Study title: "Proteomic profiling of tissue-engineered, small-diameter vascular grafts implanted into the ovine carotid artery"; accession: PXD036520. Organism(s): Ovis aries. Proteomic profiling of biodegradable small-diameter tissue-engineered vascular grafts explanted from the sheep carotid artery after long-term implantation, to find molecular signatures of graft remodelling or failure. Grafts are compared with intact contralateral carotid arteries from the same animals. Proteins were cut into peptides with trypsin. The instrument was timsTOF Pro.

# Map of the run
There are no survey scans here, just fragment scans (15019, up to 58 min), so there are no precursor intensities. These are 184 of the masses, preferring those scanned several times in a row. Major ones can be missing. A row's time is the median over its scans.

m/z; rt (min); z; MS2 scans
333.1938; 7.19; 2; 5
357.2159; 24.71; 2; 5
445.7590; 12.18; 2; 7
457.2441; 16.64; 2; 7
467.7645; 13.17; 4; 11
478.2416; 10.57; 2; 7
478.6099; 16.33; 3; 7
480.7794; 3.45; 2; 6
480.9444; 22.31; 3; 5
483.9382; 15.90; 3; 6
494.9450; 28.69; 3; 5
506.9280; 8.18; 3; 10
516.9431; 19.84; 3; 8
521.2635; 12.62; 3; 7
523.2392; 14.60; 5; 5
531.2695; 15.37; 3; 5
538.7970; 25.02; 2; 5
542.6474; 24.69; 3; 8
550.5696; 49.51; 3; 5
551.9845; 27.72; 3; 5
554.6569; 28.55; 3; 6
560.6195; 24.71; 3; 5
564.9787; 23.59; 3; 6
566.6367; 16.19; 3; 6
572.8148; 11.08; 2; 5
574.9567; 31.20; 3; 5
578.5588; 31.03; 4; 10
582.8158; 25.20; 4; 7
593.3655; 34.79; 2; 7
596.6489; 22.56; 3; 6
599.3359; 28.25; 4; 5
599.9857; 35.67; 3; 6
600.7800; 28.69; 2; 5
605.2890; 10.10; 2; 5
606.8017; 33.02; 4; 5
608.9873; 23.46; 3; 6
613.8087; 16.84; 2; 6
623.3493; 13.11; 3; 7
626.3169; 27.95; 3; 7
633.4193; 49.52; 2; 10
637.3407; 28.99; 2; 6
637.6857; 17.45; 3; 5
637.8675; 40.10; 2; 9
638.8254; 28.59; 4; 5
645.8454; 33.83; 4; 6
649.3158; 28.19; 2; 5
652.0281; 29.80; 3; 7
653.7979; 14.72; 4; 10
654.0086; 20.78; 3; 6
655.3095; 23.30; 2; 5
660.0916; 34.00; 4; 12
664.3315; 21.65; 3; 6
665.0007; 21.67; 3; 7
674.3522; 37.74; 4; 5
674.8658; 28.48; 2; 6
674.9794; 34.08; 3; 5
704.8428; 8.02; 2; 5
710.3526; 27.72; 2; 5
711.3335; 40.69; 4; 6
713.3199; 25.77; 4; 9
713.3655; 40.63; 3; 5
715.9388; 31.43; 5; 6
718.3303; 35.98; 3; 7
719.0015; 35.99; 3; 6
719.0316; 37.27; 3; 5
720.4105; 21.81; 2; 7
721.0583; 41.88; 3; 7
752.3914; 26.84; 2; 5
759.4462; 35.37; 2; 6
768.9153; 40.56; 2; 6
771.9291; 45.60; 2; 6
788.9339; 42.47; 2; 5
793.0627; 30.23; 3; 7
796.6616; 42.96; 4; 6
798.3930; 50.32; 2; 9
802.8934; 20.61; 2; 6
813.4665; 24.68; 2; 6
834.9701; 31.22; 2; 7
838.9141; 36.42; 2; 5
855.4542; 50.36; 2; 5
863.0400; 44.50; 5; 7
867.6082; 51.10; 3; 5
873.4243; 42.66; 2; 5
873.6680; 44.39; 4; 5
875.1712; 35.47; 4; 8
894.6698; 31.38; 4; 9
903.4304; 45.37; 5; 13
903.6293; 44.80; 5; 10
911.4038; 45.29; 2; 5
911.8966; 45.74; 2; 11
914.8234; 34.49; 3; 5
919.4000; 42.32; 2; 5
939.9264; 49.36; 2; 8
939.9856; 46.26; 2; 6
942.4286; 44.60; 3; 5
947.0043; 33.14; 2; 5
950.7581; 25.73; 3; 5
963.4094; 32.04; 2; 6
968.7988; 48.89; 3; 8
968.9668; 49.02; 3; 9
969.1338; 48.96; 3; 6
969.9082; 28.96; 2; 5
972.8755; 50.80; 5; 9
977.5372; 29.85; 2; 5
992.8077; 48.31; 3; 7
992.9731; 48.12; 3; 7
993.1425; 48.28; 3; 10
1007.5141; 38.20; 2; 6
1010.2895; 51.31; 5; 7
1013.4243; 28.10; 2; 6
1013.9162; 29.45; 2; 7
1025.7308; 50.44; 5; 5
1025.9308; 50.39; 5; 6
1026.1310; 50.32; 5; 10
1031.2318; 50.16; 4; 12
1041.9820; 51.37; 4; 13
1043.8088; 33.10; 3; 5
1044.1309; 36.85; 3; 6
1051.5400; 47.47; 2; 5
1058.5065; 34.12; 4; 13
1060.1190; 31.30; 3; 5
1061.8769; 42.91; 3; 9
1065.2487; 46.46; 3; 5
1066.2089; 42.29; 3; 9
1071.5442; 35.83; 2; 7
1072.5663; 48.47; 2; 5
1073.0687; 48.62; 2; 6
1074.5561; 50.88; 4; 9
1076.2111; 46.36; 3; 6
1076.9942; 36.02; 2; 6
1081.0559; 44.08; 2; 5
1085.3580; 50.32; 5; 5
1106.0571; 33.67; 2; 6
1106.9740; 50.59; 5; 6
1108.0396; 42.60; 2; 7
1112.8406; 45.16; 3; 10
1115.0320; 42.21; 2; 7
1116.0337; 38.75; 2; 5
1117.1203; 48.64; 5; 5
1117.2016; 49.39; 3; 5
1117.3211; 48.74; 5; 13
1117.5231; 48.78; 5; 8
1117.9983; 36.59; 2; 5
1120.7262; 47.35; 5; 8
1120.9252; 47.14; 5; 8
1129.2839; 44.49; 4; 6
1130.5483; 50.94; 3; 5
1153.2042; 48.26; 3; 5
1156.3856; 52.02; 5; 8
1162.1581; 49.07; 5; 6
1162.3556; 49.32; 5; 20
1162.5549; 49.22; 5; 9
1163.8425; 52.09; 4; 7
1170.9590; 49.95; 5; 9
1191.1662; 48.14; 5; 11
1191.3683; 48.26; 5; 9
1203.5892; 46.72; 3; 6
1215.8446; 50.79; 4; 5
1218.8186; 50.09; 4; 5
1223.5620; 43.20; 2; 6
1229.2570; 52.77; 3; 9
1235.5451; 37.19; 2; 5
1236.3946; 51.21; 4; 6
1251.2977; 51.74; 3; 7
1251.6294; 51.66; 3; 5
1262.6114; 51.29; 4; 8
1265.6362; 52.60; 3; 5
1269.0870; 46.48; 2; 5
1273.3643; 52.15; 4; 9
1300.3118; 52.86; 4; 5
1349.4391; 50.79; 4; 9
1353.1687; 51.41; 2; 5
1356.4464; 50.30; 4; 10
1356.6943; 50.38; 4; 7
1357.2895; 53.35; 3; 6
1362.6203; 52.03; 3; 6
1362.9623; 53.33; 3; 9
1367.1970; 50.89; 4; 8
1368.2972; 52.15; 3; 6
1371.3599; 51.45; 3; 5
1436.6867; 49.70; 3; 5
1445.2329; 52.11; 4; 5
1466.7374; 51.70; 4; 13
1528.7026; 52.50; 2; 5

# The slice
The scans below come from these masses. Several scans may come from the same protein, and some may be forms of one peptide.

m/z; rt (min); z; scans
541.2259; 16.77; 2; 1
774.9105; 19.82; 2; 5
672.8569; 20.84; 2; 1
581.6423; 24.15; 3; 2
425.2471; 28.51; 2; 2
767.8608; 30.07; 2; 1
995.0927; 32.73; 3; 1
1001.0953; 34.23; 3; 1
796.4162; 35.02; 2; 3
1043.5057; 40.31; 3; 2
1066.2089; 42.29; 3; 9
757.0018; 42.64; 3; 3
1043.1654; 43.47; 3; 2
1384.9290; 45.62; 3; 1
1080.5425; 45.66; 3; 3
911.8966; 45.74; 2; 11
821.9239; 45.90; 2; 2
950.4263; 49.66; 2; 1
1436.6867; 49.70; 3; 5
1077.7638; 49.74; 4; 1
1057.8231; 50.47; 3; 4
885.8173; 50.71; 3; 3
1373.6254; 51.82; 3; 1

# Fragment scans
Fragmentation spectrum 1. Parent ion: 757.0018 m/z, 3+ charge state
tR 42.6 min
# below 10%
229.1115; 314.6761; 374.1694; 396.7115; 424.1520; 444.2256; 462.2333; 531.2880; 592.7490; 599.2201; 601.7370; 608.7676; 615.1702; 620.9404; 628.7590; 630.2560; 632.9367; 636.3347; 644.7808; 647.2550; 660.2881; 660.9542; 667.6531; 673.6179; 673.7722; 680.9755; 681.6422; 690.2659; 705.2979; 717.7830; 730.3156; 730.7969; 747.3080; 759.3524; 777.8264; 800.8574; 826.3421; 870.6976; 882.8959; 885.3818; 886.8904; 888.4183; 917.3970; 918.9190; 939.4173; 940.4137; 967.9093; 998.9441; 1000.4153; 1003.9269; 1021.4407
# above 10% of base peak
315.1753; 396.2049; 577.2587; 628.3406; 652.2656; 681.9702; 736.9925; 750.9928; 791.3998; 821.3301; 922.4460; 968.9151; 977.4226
Top candidate: YLSNAYSRDEFTNTC(cam)PSDK via the M+1 peak
Estimated probability: 55%
From: Chloride intracellular channel protein (JEQ12_010091, A0A6P3E1Y6), if the peptide is right
Ions assigned: 690.2659 y6-NH3 | 750.9928 precursor-NH3³⁺ | 821.3301 y7 | 886.8904 y15-H2O²⁺ | 1003.9269 b17²⁺

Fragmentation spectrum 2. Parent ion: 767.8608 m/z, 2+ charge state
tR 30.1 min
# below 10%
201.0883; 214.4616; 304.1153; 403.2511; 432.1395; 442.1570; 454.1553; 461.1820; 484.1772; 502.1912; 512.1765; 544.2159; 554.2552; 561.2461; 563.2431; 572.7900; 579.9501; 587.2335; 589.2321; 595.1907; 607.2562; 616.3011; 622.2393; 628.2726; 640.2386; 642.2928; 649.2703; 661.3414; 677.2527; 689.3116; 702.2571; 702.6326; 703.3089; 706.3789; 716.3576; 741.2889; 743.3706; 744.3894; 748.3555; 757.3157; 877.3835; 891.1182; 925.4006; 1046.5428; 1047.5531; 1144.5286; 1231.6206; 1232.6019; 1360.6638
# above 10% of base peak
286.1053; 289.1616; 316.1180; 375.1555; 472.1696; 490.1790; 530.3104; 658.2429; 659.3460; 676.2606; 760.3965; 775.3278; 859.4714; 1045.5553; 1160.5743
Top candidate: SSEADWVTEQLNR
Estimated probability: 99%
From: Complement C2 (JEQ12_010483, A0A835ZVB8)
Ions assigned: 201.0883 int(EA) | 286.1053 b3-H2O | 289.1616 y2 | 304.1153 b3 | 316.1180 int(EAD) | 375.1555 b4 | 472.1696 b5-H2O | 490.1790 b5 | 530.3104 y4 | 616.3011 y10²⁺ | 658.2429 b6-H2O | 659.3460 y5 | 676.2606 b6 | 743.3706 y6-NH3 | 757.3157 b7-H2O | 760.3965 y6 | 775.3278 b7 | 859.4714 y7 | 1045.5553 y8 | 1160.5743 y9 | 1231.6206 y10 | 1360.6638 y11

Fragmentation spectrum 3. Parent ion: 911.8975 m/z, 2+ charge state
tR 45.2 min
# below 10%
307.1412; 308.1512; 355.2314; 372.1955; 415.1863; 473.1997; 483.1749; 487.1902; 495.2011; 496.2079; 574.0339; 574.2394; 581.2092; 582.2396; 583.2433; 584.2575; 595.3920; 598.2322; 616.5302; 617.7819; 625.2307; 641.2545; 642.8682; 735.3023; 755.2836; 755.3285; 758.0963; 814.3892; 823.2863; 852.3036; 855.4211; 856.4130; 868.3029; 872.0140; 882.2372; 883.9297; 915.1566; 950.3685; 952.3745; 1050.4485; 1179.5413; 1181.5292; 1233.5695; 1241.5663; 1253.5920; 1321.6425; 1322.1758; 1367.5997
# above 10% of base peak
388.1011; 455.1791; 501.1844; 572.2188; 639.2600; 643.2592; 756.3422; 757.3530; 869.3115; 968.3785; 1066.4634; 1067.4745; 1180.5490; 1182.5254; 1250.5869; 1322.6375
Top candidate: (carb)-DDDIAALVVDNGSGMC(cam)K
Estimated probability: 85%
From: Actin, cytoplasmic 1 (ACTB, P60713)
Ions assigned: 307.1412 y2 | 495.2011 y4 | 582.2396 y5 | 639.2600 y6 | 735.3023 y7-H2O | 856.4130 b8 | 950.3685 y9-NH3 | 1066.4634 y10 | 1067.4745 y10 isotope | 1179.5413 y11 | 1233.5695 y12-NH3 | 1241.5663 b12 | 1250.5869 y12 | 1321.6425 y13 | 1367.5997 b14-H2O

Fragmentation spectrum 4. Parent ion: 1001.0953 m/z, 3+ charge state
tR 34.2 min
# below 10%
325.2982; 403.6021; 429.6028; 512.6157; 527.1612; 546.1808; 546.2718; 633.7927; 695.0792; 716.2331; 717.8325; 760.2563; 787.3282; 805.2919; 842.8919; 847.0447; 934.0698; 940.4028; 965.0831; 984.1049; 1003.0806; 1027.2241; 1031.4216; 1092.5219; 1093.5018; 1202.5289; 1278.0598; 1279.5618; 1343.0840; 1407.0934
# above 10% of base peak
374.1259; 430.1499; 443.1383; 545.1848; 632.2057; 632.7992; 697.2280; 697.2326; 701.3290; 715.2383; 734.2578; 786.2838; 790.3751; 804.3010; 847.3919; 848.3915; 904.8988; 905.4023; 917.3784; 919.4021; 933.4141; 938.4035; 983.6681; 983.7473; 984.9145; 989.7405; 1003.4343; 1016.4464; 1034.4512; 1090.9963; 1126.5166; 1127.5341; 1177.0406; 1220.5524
Top candidate: C(cam)EEETTALVC(cam)DN(deam)GSGLC(cam)KAGFAGDDAPR
Estimated probability: 65%
From: a variant or close relative of Actin, cytoplasmic 1 (ACTB, P60713), if the peptide is right
Ions assigned: 632.7992 y12²⁺ | 701.3290 y7 | 717.8325 y14²⁺ | 847.3919 y17²⁺ | 848.3915 y8 | 904.8988 y18²⁺ | 905.4023 y9 | 984.9145 y19²⁺ | 1034.4512 y20²⁺ | 1090.9963 y21²⁺ | 1126.5166 y22²⁺ | 1177.0406 y23²⁺

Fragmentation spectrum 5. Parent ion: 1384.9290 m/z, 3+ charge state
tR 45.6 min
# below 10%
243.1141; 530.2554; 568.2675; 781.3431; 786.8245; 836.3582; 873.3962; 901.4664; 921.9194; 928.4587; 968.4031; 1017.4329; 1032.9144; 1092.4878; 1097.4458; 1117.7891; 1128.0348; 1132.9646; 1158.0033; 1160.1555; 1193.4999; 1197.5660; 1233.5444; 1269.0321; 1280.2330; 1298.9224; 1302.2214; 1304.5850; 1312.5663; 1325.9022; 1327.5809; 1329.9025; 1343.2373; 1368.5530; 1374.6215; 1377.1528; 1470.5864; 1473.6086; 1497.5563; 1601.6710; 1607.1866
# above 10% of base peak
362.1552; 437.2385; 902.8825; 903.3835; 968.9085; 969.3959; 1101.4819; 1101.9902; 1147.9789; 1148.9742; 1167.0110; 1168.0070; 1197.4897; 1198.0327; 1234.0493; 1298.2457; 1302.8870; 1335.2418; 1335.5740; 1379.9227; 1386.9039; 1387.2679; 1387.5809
Top candidate: LGLGIDEDDPTADDSSAAVTEEM(ox)PPLEGDDDTSRMEEVD
Estimated probability: 60%
From: Heat shock protein 90 alpha family class A member 1 (HSP90AA1, A0AC11BLB7), if the peptide is right
Ions assigned: 362.1552 y3 | 902.8825 y16²⁺ | 903.3835 y16²⁺ isotope | 1197.5660 b12 | 1312.5663 b13 | 1497.5563 y13 | 1601.6710 b16

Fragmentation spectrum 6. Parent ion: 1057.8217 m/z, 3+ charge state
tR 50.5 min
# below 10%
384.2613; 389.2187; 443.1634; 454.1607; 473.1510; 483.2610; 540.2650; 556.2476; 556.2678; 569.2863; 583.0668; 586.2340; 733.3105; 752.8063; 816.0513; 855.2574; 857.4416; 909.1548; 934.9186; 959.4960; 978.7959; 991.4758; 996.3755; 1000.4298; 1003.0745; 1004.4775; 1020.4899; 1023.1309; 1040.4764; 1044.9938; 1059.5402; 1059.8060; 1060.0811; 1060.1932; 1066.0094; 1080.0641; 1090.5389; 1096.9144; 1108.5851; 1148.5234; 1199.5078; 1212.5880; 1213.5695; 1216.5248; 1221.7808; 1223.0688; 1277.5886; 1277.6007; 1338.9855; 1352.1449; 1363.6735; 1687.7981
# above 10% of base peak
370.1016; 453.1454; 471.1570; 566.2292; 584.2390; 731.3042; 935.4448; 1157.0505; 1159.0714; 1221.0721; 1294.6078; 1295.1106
Top candidate: C(pyrocam)PETLFQPSFIGMESAGIHETTYNSIMK
Estimated probability: 40%
From: a variant or close relative of Actin, cytoplasmic 1 (ACTB, P60713), if the peptide is right
Ions assigned: 370.1016 b3 | 389.2187 int(LFQ) | 453.1454 b4-H2O | 471.1570 b4 | 566.2292 b5-H2O | 584.2390 b5 | 731.3042 b6 | 934.9186 y17²⁺ | 991.4758 y18²⁺ | 1148.5234 y21-NH3²⁺ | 1157.0505 y21²⁺ | 1212.5880 y22-NH3²⁺ | 1221.0721 y22²⁺ | 1294.6078 y23²⁺ | 1295.1106 y23²⁺ isotope

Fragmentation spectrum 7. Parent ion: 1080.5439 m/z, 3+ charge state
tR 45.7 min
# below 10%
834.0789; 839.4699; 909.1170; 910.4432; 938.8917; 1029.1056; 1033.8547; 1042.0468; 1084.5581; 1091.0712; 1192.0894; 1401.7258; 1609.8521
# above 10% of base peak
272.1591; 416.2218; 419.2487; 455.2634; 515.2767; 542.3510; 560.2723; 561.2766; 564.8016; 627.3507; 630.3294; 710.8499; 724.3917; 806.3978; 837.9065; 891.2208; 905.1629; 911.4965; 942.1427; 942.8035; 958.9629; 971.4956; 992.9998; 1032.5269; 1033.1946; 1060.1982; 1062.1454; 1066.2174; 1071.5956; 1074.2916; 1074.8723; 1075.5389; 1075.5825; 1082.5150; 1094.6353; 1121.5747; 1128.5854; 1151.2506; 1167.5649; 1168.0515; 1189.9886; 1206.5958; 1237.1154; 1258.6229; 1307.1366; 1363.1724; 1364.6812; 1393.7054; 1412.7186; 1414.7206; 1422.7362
Top candidate: (carb)-TTGIVLDSGDGVTHNVPIYEGYALPHAIMR
Estimated probability: 40%
From: a variant or close relative of Actin, cytoplasmic 1 (ACTB, P60713), if the peptide is right
Ions assigned: 272.1591 int(TGI) | 416.2218 b4 | 419.2487 y3 | 515.2767 b5 | 560.2723 int(PIYEG) | 564.8016 y10²⁺ | 627.3507 y5 | 710.8499 y12²⁺ | 724.3917 y6 | 1032.5269 y18-H2O²⁺ | 1071.5956 y9 | 1074.8723 precursor-NH3³⁺ | 1091.0712 y19²⁺ | 1128.5854 y10 | 1258.6229 b24²⁺ | 1307.1366 b25²⁺ | 1363.1724 y25²⁺ | 1412.7186 y26²⁺

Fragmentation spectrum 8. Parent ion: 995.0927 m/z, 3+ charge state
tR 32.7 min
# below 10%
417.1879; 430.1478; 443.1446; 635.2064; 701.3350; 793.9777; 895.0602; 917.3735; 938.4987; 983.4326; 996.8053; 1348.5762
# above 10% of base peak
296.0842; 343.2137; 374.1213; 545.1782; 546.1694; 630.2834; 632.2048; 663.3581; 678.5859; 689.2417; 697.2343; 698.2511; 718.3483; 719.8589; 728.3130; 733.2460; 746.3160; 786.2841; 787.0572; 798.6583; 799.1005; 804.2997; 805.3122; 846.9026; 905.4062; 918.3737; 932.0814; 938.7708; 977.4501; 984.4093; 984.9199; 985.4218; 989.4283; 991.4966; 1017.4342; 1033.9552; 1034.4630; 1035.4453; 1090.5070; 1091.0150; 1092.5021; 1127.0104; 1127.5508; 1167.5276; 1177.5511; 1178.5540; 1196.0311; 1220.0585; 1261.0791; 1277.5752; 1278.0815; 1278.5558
Top candidate: C(pyrocam)EEETTALVC(cam)DNGSGLC(cam)KAGFAGDDAPR
Estimated probability: 35%
From: a variant or close relative of Actin, cytoplasmic 1 (ACTB, P60713), if the peptide is right
Ions assigned: 343.2137 y3 | 630.2834 y6 | 632.2048 b5 | 701.3350 y7 | 733.2460 b6 | 786.2841 b7-H2O | 846.9026 y17²⁺ | 905.4062 y9 | 917.3735 b8 | 918.3737 b8 isotope | 984.4093 y19²⁺ | 989.4283 precursor-NH3³⁺ | 1033.9552 y20²⁺ | 1034.4630 y20²⁺ isotope | 1090.5070 y21²⁺ | 1091.0150 y21²⁺ isotope | 1167.5276 y23-H2O²⁺

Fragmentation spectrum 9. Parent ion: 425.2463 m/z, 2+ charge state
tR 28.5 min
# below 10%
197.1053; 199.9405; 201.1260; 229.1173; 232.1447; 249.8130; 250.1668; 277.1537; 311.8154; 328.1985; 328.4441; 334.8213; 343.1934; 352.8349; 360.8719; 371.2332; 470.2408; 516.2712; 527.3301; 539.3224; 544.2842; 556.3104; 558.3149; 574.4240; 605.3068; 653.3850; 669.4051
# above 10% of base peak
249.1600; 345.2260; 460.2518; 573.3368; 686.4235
Top candidate: YLLDIGR
Estimated probability: 99%
From: Complement C2 (JEQ12_010483, A0A835ZVB8)
Ions assigned: 201.1260 int(LD-CO) | 229.1173 int(LD) | 232.1447 y2 | 249.1600 a2 | 277.1537 b2 | 328.1985 y3-NH3 | 345.2260 y3 | 460.2518 y4 | 556.3104 y5-NH3 | 573.3368 y5 | 669.4051 y6-NH3 | 686.4235 y6

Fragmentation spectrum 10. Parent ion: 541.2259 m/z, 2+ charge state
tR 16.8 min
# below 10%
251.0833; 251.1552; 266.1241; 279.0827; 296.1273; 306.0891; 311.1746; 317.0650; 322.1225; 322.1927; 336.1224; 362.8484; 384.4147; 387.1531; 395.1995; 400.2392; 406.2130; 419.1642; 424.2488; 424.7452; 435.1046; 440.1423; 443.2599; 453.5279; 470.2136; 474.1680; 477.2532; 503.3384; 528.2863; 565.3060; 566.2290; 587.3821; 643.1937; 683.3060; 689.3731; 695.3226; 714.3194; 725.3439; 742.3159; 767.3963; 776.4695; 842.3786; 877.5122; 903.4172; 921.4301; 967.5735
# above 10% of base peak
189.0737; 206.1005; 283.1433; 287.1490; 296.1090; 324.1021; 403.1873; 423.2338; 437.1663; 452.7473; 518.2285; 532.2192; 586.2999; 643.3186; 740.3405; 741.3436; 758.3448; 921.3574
Top candidate: C(cam)YDGYTFR
Estimated probability: 99%
From: Complement C2 (JEQ12_010483, A0A835ZVB8)
Ions assigned: 296.1090 a2 | 306.0891 b2-H2O | 322.1927 y2 | 324.1021 b2 | 406.2130 y3-NH3 | 423.2338 y3 | 437.1663 int(DGYT) | 532.2192 precursor-H2O²⁺ | 586.2999 y4 | 643.3186 y5 | 740.3405 y6-H2O | 758.3448 y6

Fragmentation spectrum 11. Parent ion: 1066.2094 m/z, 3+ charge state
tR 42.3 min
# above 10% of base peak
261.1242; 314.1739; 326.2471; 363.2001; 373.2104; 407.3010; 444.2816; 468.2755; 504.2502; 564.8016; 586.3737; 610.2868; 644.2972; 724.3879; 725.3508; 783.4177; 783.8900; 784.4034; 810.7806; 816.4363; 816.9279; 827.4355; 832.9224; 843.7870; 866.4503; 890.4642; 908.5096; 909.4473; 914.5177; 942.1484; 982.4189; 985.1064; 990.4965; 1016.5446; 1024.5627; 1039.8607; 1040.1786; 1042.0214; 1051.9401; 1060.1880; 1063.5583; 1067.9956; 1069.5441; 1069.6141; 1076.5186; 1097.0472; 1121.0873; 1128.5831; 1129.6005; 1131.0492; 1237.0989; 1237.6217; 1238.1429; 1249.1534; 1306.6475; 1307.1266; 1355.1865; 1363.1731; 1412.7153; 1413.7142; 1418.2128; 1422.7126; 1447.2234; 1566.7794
Top candidate: TTGIVLDSGDGVTHNVPIYEGYALPHAIMR
Estimated probability: 90%
From: a variant or close relative of Actin, cytoplasmic 1 (ACTB, P60713)
Ions assigned: 314.1739 y5²⁺ | 373.2104 b4 | 564.8016 y10²⁺ | 724.3879 y6 | 725.3508 b15-H2O²⁺ | 783.8900 b16²⁺ | 908.5096 y8 | 1060.1880 precursor-H2O³⁺ | 1128.5831 y10 | 1237.0989 b24²⁺ | 1306.6475 y24²⁺ | 1363.1731 y25²⁺ | 1412.7153 y26²⁺ | 1566.7794 b16

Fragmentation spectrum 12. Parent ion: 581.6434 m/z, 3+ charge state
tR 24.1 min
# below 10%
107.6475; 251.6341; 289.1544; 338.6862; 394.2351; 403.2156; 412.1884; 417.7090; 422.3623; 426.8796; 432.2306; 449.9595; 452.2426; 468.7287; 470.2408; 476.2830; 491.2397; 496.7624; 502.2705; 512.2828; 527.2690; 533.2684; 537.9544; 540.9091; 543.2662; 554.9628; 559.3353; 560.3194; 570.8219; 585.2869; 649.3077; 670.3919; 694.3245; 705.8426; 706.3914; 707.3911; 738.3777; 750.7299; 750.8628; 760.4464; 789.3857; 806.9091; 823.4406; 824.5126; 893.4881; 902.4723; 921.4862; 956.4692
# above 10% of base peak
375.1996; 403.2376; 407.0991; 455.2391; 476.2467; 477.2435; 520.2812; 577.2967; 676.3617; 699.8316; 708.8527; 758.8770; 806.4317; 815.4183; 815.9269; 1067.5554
Top candidate: ILTERGYSFVTTAER
Estimated probability: 99%
From: a variant or close relative of Actin, cytoplasmic 1 (ACTB, P60713)
Ions assigned: 289.1544 y5²⁺ | 338.6862 y6²⁺ | 375.1996 y3 | 403.2156 y7-H2O²⁺ | 476.2467 y4 | 577.2967 y5 | 670.3919 b6 | 676.3617 y6 | 699.8316 y12-NH3²⁺ | 758.8770 y13²⁺ | 806.9091 y14-NH3²⁺ | 815.4183 y14²⁺ | 823.4406 y7 | 902.4723 b8-H2O | 1067.5554 b9

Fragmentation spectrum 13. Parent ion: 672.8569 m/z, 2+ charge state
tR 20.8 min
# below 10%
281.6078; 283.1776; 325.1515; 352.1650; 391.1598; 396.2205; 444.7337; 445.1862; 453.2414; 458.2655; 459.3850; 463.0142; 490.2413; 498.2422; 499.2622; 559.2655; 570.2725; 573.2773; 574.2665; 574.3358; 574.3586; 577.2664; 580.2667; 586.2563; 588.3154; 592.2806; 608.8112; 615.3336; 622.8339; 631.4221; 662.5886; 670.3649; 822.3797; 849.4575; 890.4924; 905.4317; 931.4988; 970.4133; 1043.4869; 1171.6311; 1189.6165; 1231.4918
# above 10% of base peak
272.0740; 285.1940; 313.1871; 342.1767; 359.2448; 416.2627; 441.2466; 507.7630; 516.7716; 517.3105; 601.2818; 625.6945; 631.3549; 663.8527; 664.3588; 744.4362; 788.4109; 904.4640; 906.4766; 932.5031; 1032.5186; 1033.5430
Top candidate: VGGVQC(cam)LGGTGALR
Estimated probability: 99%
From: Glutamic-oxaloacetic transaminase 1 (GOT1, A0AC11CHE6)
Ions assigned: 285.1940 a4 | 313.1871 b4 | 342.1767 int(GGVQ) | 359.2448 y3 | 416.2627 y4 | 441.2466 b5 | 445.1862 int(GVQC(cam)) | 507.7630 y10-H2O²⁺ | 516.7716 y10²⁺ | 517.3105 y5 | 574.3358 y6 | 601.2818 b6 | 631.3549 y7 | 663.8527 precursor-H2O²⁺ | 664.3588 precursor-H2O²⁺ isotope | 744.4362 y8 | 904.4640 y9 | 1032.5186 y10

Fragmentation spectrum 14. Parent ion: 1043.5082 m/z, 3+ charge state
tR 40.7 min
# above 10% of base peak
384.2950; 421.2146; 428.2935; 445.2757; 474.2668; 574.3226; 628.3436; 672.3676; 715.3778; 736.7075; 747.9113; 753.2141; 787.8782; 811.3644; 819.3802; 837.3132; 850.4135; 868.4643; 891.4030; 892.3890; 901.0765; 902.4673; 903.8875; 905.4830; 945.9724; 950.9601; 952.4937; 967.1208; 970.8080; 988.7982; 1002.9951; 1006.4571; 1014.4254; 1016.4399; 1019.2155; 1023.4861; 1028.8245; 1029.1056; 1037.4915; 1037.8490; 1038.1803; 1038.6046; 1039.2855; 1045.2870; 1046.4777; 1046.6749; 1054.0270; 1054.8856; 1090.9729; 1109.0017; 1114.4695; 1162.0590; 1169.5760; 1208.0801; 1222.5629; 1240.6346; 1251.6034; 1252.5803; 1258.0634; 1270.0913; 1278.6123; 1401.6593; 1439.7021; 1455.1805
Top candidate: C(cam)DIDIRKDLYANNVLSGGTTMYPGIADR
Estimated probability: 90%
From: a variant or close relative of Actin, cytoplasmic 1 (ACTB, P60713)
Ions assigned: 474.2668 y4 | 628.3436 y6 | 787.8782 b13-NH3²⁺ | 902.4673 b15²⁺ | 945.9724 b16²⁺ | 1002.9951 b18²⁺ | 1006.4571 y9-NH3 | 1023.4861 y9 | 1037.4915 precursor-H2O³⁺ | 1037.8490 precursor-NH3³⁺ | 1169.5760 b21²⁺

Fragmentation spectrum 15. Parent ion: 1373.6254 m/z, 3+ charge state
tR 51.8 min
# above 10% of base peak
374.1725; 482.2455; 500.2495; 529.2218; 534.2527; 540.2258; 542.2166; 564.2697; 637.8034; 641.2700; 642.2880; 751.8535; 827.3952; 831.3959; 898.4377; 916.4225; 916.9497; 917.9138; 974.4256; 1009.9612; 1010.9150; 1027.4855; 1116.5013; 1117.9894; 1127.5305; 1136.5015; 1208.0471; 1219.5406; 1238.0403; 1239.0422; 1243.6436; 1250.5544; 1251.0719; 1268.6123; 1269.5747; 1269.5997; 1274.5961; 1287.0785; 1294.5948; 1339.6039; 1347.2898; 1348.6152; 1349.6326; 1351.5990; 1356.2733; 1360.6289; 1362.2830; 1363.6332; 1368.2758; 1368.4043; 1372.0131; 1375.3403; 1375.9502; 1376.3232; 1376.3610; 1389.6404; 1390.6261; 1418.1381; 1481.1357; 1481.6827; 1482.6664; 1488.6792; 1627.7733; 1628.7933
Top candidate: no reliable match

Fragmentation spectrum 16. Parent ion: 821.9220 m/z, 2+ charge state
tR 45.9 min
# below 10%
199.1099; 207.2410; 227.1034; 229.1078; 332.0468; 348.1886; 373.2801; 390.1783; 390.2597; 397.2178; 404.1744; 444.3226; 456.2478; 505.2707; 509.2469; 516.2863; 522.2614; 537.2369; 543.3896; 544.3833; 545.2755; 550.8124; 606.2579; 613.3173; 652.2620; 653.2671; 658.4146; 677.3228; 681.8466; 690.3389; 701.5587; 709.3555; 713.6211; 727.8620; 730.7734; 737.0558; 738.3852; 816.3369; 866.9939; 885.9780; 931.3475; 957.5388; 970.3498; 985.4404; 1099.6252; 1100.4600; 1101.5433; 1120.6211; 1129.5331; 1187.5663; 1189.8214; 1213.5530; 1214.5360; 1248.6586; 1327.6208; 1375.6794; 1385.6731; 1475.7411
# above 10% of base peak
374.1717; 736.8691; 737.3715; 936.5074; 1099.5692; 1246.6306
Top candidate: GIPEFYDYDVALIK
Estimated probability: 99%
From: Complement C2 (JEQ12_010483, A0A835ZVB8)
Ions assigned: 373.2801 y3 | 374.1717 int(PEF) | 444.3226 y4 | 537.2369 int(PEFY) | 543.3896 y5 | 652.2620 int(PEFYD) | 658.4146 y6 | 727.8620 y12-H2O²⁺ | 736.8691 y12²⁺ | 737.3715 y12²⁺ isotope | 936.5074 y8 | 985.4404 b8 | 1099.5692 y9 | 1100.4600 b9 | 1246.6306 y10 | 1375.6794 y11

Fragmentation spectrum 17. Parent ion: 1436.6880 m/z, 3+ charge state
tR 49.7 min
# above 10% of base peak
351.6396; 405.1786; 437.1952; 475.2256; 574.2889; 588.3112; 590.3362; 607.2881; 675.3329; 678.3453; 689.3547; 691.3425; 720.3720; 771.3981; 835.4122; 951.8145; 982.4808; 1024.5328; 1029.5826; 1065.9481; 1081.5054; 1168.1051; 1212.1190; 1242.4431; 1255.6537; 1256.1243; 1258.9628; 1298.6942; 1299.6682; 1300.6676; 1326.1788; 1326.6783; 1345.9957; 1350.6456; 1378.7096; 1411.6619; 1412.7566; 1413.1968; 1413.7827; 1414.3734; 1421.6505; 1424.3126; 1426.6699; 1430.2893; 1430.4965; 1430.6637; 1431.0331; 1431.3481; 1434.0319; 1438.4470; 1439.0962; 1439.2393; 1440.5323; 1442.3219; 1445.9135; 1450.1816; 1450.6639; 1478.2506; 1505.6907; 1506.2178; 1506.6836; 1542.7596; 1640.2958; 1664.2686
Top candidate: LC(cam)YVALDFENEMATAASSSSLEKSYELPDGQVITIGNER
Estimated probability: 90%
From: a variant or close relative of Actin, cytoplasmic 1 (ACTB, P60713)
Ions assigned: 437.1952 b3 | 475.2256 y4 | 588.3112 y5 | 607.2881 b5 | 689.3547 y6 | 720.3720 b6 | 835.4122 b7 | 982.4808 b8 | 1024.5328 y18²⁺ | 1029.5826 y9 | 1168.1051 y21²⁺ | 1298.6942 y12 | 1326.1788 y25²⁺ | 1430.6637 precursor-H2O³⁺ | 1431.0331 precursor-NH3³⁺ | 1505.6907 b27²⁺

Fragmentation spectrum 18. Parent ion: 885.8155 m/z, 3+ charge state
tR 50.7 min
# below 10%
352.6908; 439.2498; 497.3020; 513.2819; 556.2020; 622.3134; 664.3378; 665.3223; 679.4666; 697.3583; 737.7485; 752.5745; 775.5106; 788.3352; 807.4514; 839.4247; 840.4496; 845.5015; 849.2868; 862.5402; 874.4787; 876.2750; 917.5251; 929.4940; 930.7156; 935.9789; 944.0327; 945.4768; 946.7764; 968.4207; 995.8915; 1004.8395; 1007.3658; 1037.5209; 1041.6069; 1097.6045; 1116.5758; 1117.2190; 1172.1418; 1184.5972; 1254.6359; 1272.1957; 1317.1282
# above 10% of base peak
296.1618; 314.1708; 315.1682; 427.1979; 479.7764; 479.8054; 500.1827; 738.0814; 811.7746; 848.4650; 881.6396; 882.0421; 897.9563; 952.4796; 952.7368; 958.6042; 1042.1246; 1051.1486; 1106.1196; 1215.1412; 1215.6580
Top candidate: (ac)-ALSMPLNGLKEEDKEPIIELFVK
Estimated probability: 90%
From: Chloride intracellular channel protein (JEQ12_010091, A0A6P3E1Y6)
Ions assigned: 296.1618 b3-H2O | 314.1708 b3 | 427.1979 b4-H2O | 479.8054 y8²⁺ | 897.9563 b16²⁺ | 944.0327 y16²⁺ | 958.6042 y8 | 1097.6045 y19-NH3²⁺ | 1106.1196 y19²⁺

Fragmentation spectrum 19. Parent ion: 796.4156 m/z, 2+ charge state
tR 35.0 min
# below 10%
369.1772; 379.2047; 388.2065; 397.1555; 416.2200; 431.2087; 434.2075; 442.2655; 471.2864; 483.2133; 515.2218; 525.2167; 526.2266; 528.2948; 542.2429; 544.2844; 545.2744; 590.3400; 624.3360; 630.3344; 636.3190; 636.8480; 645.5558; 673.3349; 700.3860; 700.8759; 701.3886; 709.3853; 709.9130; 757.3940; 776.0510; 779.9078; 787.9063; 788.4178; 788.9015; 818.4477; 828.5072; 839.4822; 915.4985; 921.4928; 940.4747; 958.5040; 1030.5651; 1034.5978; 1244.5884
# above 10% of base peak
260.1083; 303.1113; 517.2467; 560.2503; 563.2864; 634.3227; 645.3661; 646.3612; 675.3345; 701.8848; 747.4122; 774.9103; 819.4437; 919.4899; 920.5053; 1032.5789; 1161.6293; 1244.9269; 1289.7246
Top candidate: (carb)-MQKEITALAPSTMK
Estimated probability: 75%
From: Actin, cytoplasmic 1 (ACTB, P60713), if the peptide is right
Ions assigned: 303.1113 b2 | 379.2047 y3 | 431.2087 b3 | 542.2429 b4-H2O | 545.2744 y5-H2O | 560.2503 b4 | 563.2864 y5 | 634.3227 y6 | 636.8480 y12-NH3²⁺ | 645.3661 y12²⁺ | 673.3349 b5 | 700.3860 y13-H2O²⁺ | 700.8759 y13-NH3²⁺ | 709.3853 y13²⁺ | 747.4122 y7 | 787.9063 precursor-NH3²⁺ | 818.4477 y8 | 919.4899 y9 | 940.4747 b8-H2O | 958.5040 b8 | 1032.5789 y10 | 1161.6293 y11 | 1289.7246 y12

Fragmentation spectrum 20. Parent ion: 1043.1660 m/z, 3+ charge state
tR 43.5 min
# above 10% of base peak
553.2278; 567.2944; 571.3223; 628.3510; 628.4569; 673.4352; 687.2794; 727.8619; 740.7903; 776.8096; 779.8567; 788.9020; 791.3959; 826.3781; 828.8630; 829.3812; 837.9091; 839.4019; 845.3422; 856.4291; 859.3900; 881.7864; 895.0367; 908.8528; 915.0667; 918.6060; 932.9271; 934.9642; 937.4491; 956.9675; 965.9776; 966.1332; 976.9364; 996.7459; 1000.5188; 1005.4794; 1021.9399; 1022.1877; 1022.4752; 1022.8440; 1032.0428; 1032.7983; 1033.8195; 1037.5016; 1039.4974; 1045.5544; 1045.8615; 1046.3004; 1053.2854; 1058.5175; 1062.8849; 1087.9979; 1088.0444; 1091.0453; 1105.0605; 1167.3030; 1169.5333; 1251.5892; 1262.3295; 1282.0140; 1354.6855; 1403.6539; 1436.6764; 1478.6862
Top candidate: C(cam)DIDIRKDLYANN(-nh3)VLSGGTTM(ox)YPGIADR
Estimated probability: 15%
Close rivals: C(cam)DIDIRKDLYAN(-nh3)NVLSGGTTM(ox)YPGIADR (15%)
The peaks do not settle the modification site.
From: a variant or close relative of Actin, cytoplasmic 1 (ACTB, P60713), if the peptide is right
Ions assigned for the leading candidate: 628.3510 y6 | 727.8619 y14²⁺ | 791.3959 y7 | 937.4491 b16²⁺ | 956.9675 b17-H2O²⁺ | 965.9776 b17²⁺ | 1022.4752 y9-NH3 | 1037.5016 precursor-NH3³⁺ | 1039.4974 y9 | 1169.5333 y22-NH3²⁺ | 1436.6764 y14-H2O

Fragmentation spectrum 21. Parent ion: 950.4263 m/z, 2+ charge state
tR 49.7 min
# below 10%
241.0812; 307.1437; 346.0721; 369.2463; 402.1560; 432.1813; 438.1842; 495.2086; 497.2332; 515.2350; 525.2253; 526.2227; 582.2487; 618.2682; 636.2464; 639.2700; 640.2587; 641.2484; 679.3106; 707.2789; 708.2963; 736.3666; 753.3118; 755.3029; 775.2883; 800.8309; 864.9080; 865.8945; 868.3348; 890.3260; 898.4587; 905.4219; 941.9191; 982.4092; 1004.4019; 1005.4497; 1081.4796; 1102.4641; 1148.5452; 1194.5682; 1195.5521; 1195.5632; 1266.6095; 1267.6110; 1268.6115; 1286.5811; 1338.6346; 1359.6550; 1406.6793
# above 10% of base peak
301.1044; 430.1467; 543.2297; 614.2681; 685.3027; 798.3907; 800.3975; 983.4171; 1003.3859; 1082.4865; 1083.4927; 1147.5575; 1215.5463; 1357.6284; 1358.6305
Top candidate: SDDELSALVVDNGSGMC(cam)K via the M+3 peak
Estimated probability: 75%
From: a variant or close relative of Actin, cytoplasmic 1 (ACTB, P60713), if the peptide is right
Ions assigned: 307.1437 y2 | 438.1842 y3 | 495.2086 y4 | 525.2253 y10-NH3²⁺ | 582.2487 y5 | 639.2700 y6 | 753.3118 y7 | 868.3348 y8 | 905.4219 y17²⁺

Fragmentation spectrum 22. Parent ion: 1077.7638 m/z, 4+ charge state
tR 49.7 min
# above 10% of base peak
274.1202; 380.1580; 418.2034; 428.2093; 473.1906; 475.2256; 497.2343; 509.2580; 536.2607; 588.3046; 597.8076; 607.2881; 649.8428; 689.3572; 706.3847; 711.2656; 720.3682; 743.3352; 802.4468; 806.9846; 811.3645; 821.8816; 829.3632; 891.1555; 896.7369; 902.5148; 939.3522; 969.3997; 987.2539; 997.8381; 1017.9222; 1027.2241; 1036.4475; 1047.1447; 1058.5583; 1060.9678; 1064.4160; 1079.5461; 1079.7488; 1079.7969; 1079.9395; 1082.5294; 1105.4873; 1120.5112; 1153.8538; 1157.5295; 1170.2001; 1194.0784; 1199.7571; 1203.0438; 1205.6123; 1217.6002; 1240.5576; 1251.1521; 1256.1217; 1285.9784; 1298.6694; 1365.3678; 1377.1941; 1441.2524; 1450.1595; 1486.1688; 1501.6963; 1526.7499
The same neutral mass as scan 17, at another charge and at about the same time. Shared peaks include that scan's b5, b6, y4, y5, y6 and y12.
Top candidate: LC(cam)YVALDFENEMATAASSSSLEKSYELPDGQVITIGNER
Estimated probability: 90%
From: a variant or close relative of Actin, cytoplasmic 1 (ACTB, P60713)
Ions assigned: 274.1202 b2 | 418.2034 y3 | 475.2256 y4 | 497.2343 int(PDGQV) | 536.2607 b4 | 588.3046 y5 | 607.2881 b5 | 649.8428 y12²⁺ | 689.3572 y6 | 706.3847 y13²⁺ | 720.3682 b6 | 802.4468 y7 | 1298.6694 y12

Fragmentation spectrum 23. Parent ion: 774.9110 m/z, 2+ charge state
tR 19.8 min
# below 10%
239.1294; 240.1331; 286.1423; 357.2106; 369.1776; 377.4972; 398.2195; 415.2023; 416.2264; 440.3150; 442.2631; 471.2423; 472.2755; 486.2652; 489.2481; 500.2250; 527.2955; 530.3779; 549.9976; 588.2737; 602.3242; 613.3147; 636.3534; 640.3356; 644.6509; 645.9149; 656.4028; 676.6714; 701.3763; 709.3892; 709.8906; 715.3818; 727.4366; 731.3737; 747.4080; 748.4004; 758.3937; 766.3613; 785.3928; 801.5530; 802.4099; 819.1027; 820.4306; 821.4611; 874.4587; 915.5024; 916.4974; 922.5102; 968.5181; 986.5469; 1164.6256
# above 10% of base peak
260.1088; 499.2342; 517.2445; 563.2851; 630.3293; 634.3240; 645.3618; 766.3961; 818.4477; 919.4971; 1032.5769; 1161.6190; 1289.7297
Top candidate: MQKEITALAPSTMK
Estimated probability: 99%
From: Actin, cytoplasmic 1 (ACTB, P60713)
Ions assigned: 260.1088 b2 | 286.1423 int(PST) | 472.2755 int(KEIT) | 489.2481 a4 | 499.2342 b4-H2O | 500.2250 b4-NH3 | 517.2445 b4 | 563.2851 y5 | 630.3293 b5 | 634.3240 y6 | 636.3534 y12-H2O²⁺ | 645.3618 y12²⁺ | 709.3892 y13²⁺ | 731.3737 b6 | 747.4080 y7 | 766.3961 precursor-NH3²⁺ | 785.3928 b7-NH3 | 802.4099 b7 | 818.4477 y8 | 915.5024 b8 | 919.4971 y9 | 968.5181 b9-H2O | 986.5469 b9 | 1032.5769 y10 | 1161.6190 y11 | 1289.7297 y12

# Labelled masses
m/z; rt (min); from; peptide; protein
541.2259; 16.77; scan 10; C(cam)YDGYTFR; Complement C2 (A0A835ZVB8)
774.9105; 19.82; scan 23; MQKEITALAPSTMK; ACTB
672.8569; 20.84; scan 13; VGGVQC(cam)LGGTGALR; GOT1
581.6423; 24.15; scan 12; ILTERGYSFVTTAER; a variant or close relative of ACTB
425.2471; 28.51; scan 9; YLLDIGR; Complement C2 (A0A835ZVB8)
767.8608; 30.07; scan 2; SSEADWVTEQLNR; Complement C2 (A0A835ZVB8)
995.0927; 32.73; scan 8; C(pyrocam)EEETTALVC(cam)DNGSGLC(cam)KAGFAGDDAPR (only a guess); a variant or close relative of ACTB, if the peptide is right
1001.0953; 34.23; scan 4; C(cam)EEETTALVC(cam)DN(deam)GSGLC(cam)KAGFAGDDAPR (uncertain); a variant or close relative of ACTB, if the peptide is right
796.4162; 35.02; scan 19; (carb)-MQKEITALAPSTMK (uncertain); ACTB, if the peptide is right
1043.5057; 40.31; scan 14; C(cam)DIDIRKDLYANNVLSGGTTMYPGIADR; a variant or close relative of ACTB
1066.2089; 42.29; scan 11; TTGIVLDSGDGVTHNVPIYEGYALPHAIMR; a variant or close relative of ACTB
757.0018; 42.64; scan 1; YLSNAYSRDEFTNTC(cam)PSDK via the M+1 peak (uncertain); Chloride intracellular channel protein (A0A6P3E1Y6), if the peptide is right
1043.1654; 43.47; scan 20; C(cam)DIDIRKDLYANN(-nh3)VLSGGTTM(ox)YPGIADR (only a guess); a variant or close relative of ACTB, if the peptide is right
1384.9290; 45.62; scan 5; LGLGIDEDDPTADDSSAAVTEEM(ox)PPLEGDDDTSRMEEVD (uncertain); HSP90AA1, if the peptide is right
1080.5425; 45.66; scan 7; (carb)-TTGIVLDSGDGVTHNVPIYEGYALPHAIMR (only a guess); a variant or close relative of ACTB, if the peptide is right
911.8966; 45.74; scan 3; (carb)-DDDIAALVVDNGSGMC(cam)K; ACTB
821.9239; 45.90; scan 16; GIPEFYDYDVALIK; Complement C2 (A0A835ZVB8)
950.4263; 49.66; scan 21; SDDELSALVVDNGSGMC(cam)K via the M+3 peak (uncertain); a variant or close relative of ACTB, if the peptide is right
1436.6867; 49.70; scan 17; LC(cam)YVALDFENEMATAASSSSLEKSYELPDGQVITIGNER; a variant or close relative of ACTB
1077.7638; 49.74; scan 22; LC(cam)YVALDFENEMATAASSSSLEKSYELPDGQVITIGNER; a variant or close relative of ACTB
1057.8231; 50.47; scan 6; C(pyrocam)PETLFQPSFIGMESAGIHETTYNSIMK (only a guess); a variant or close relative of ACTB, if the peptide is right
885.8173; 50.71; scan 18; (ac)-ALSMPLNGLKEEDKEPIIELFVK; Chloride intracellular channel protein (A0A6P3E1Y6)
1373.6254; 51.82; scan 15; unlabelled; -

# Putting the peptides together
- Scans 2, 9, 10 and 16: 4 peptides of Complement C2 (JEQ12_010483, A0A835ZVB8). These scans cover residues 716-723, 914-926, 992-998 and 1153-1166 of its 1346 residues.
- Scans 3, 11, 12, 14, 17, 22 and 23: 6 peptides of Actin, cytoplasmic 1 (ACTB, P60713) or of its close relatives. Scans 4, 6, 7, 8, 19, 20 and 21 may belong here too.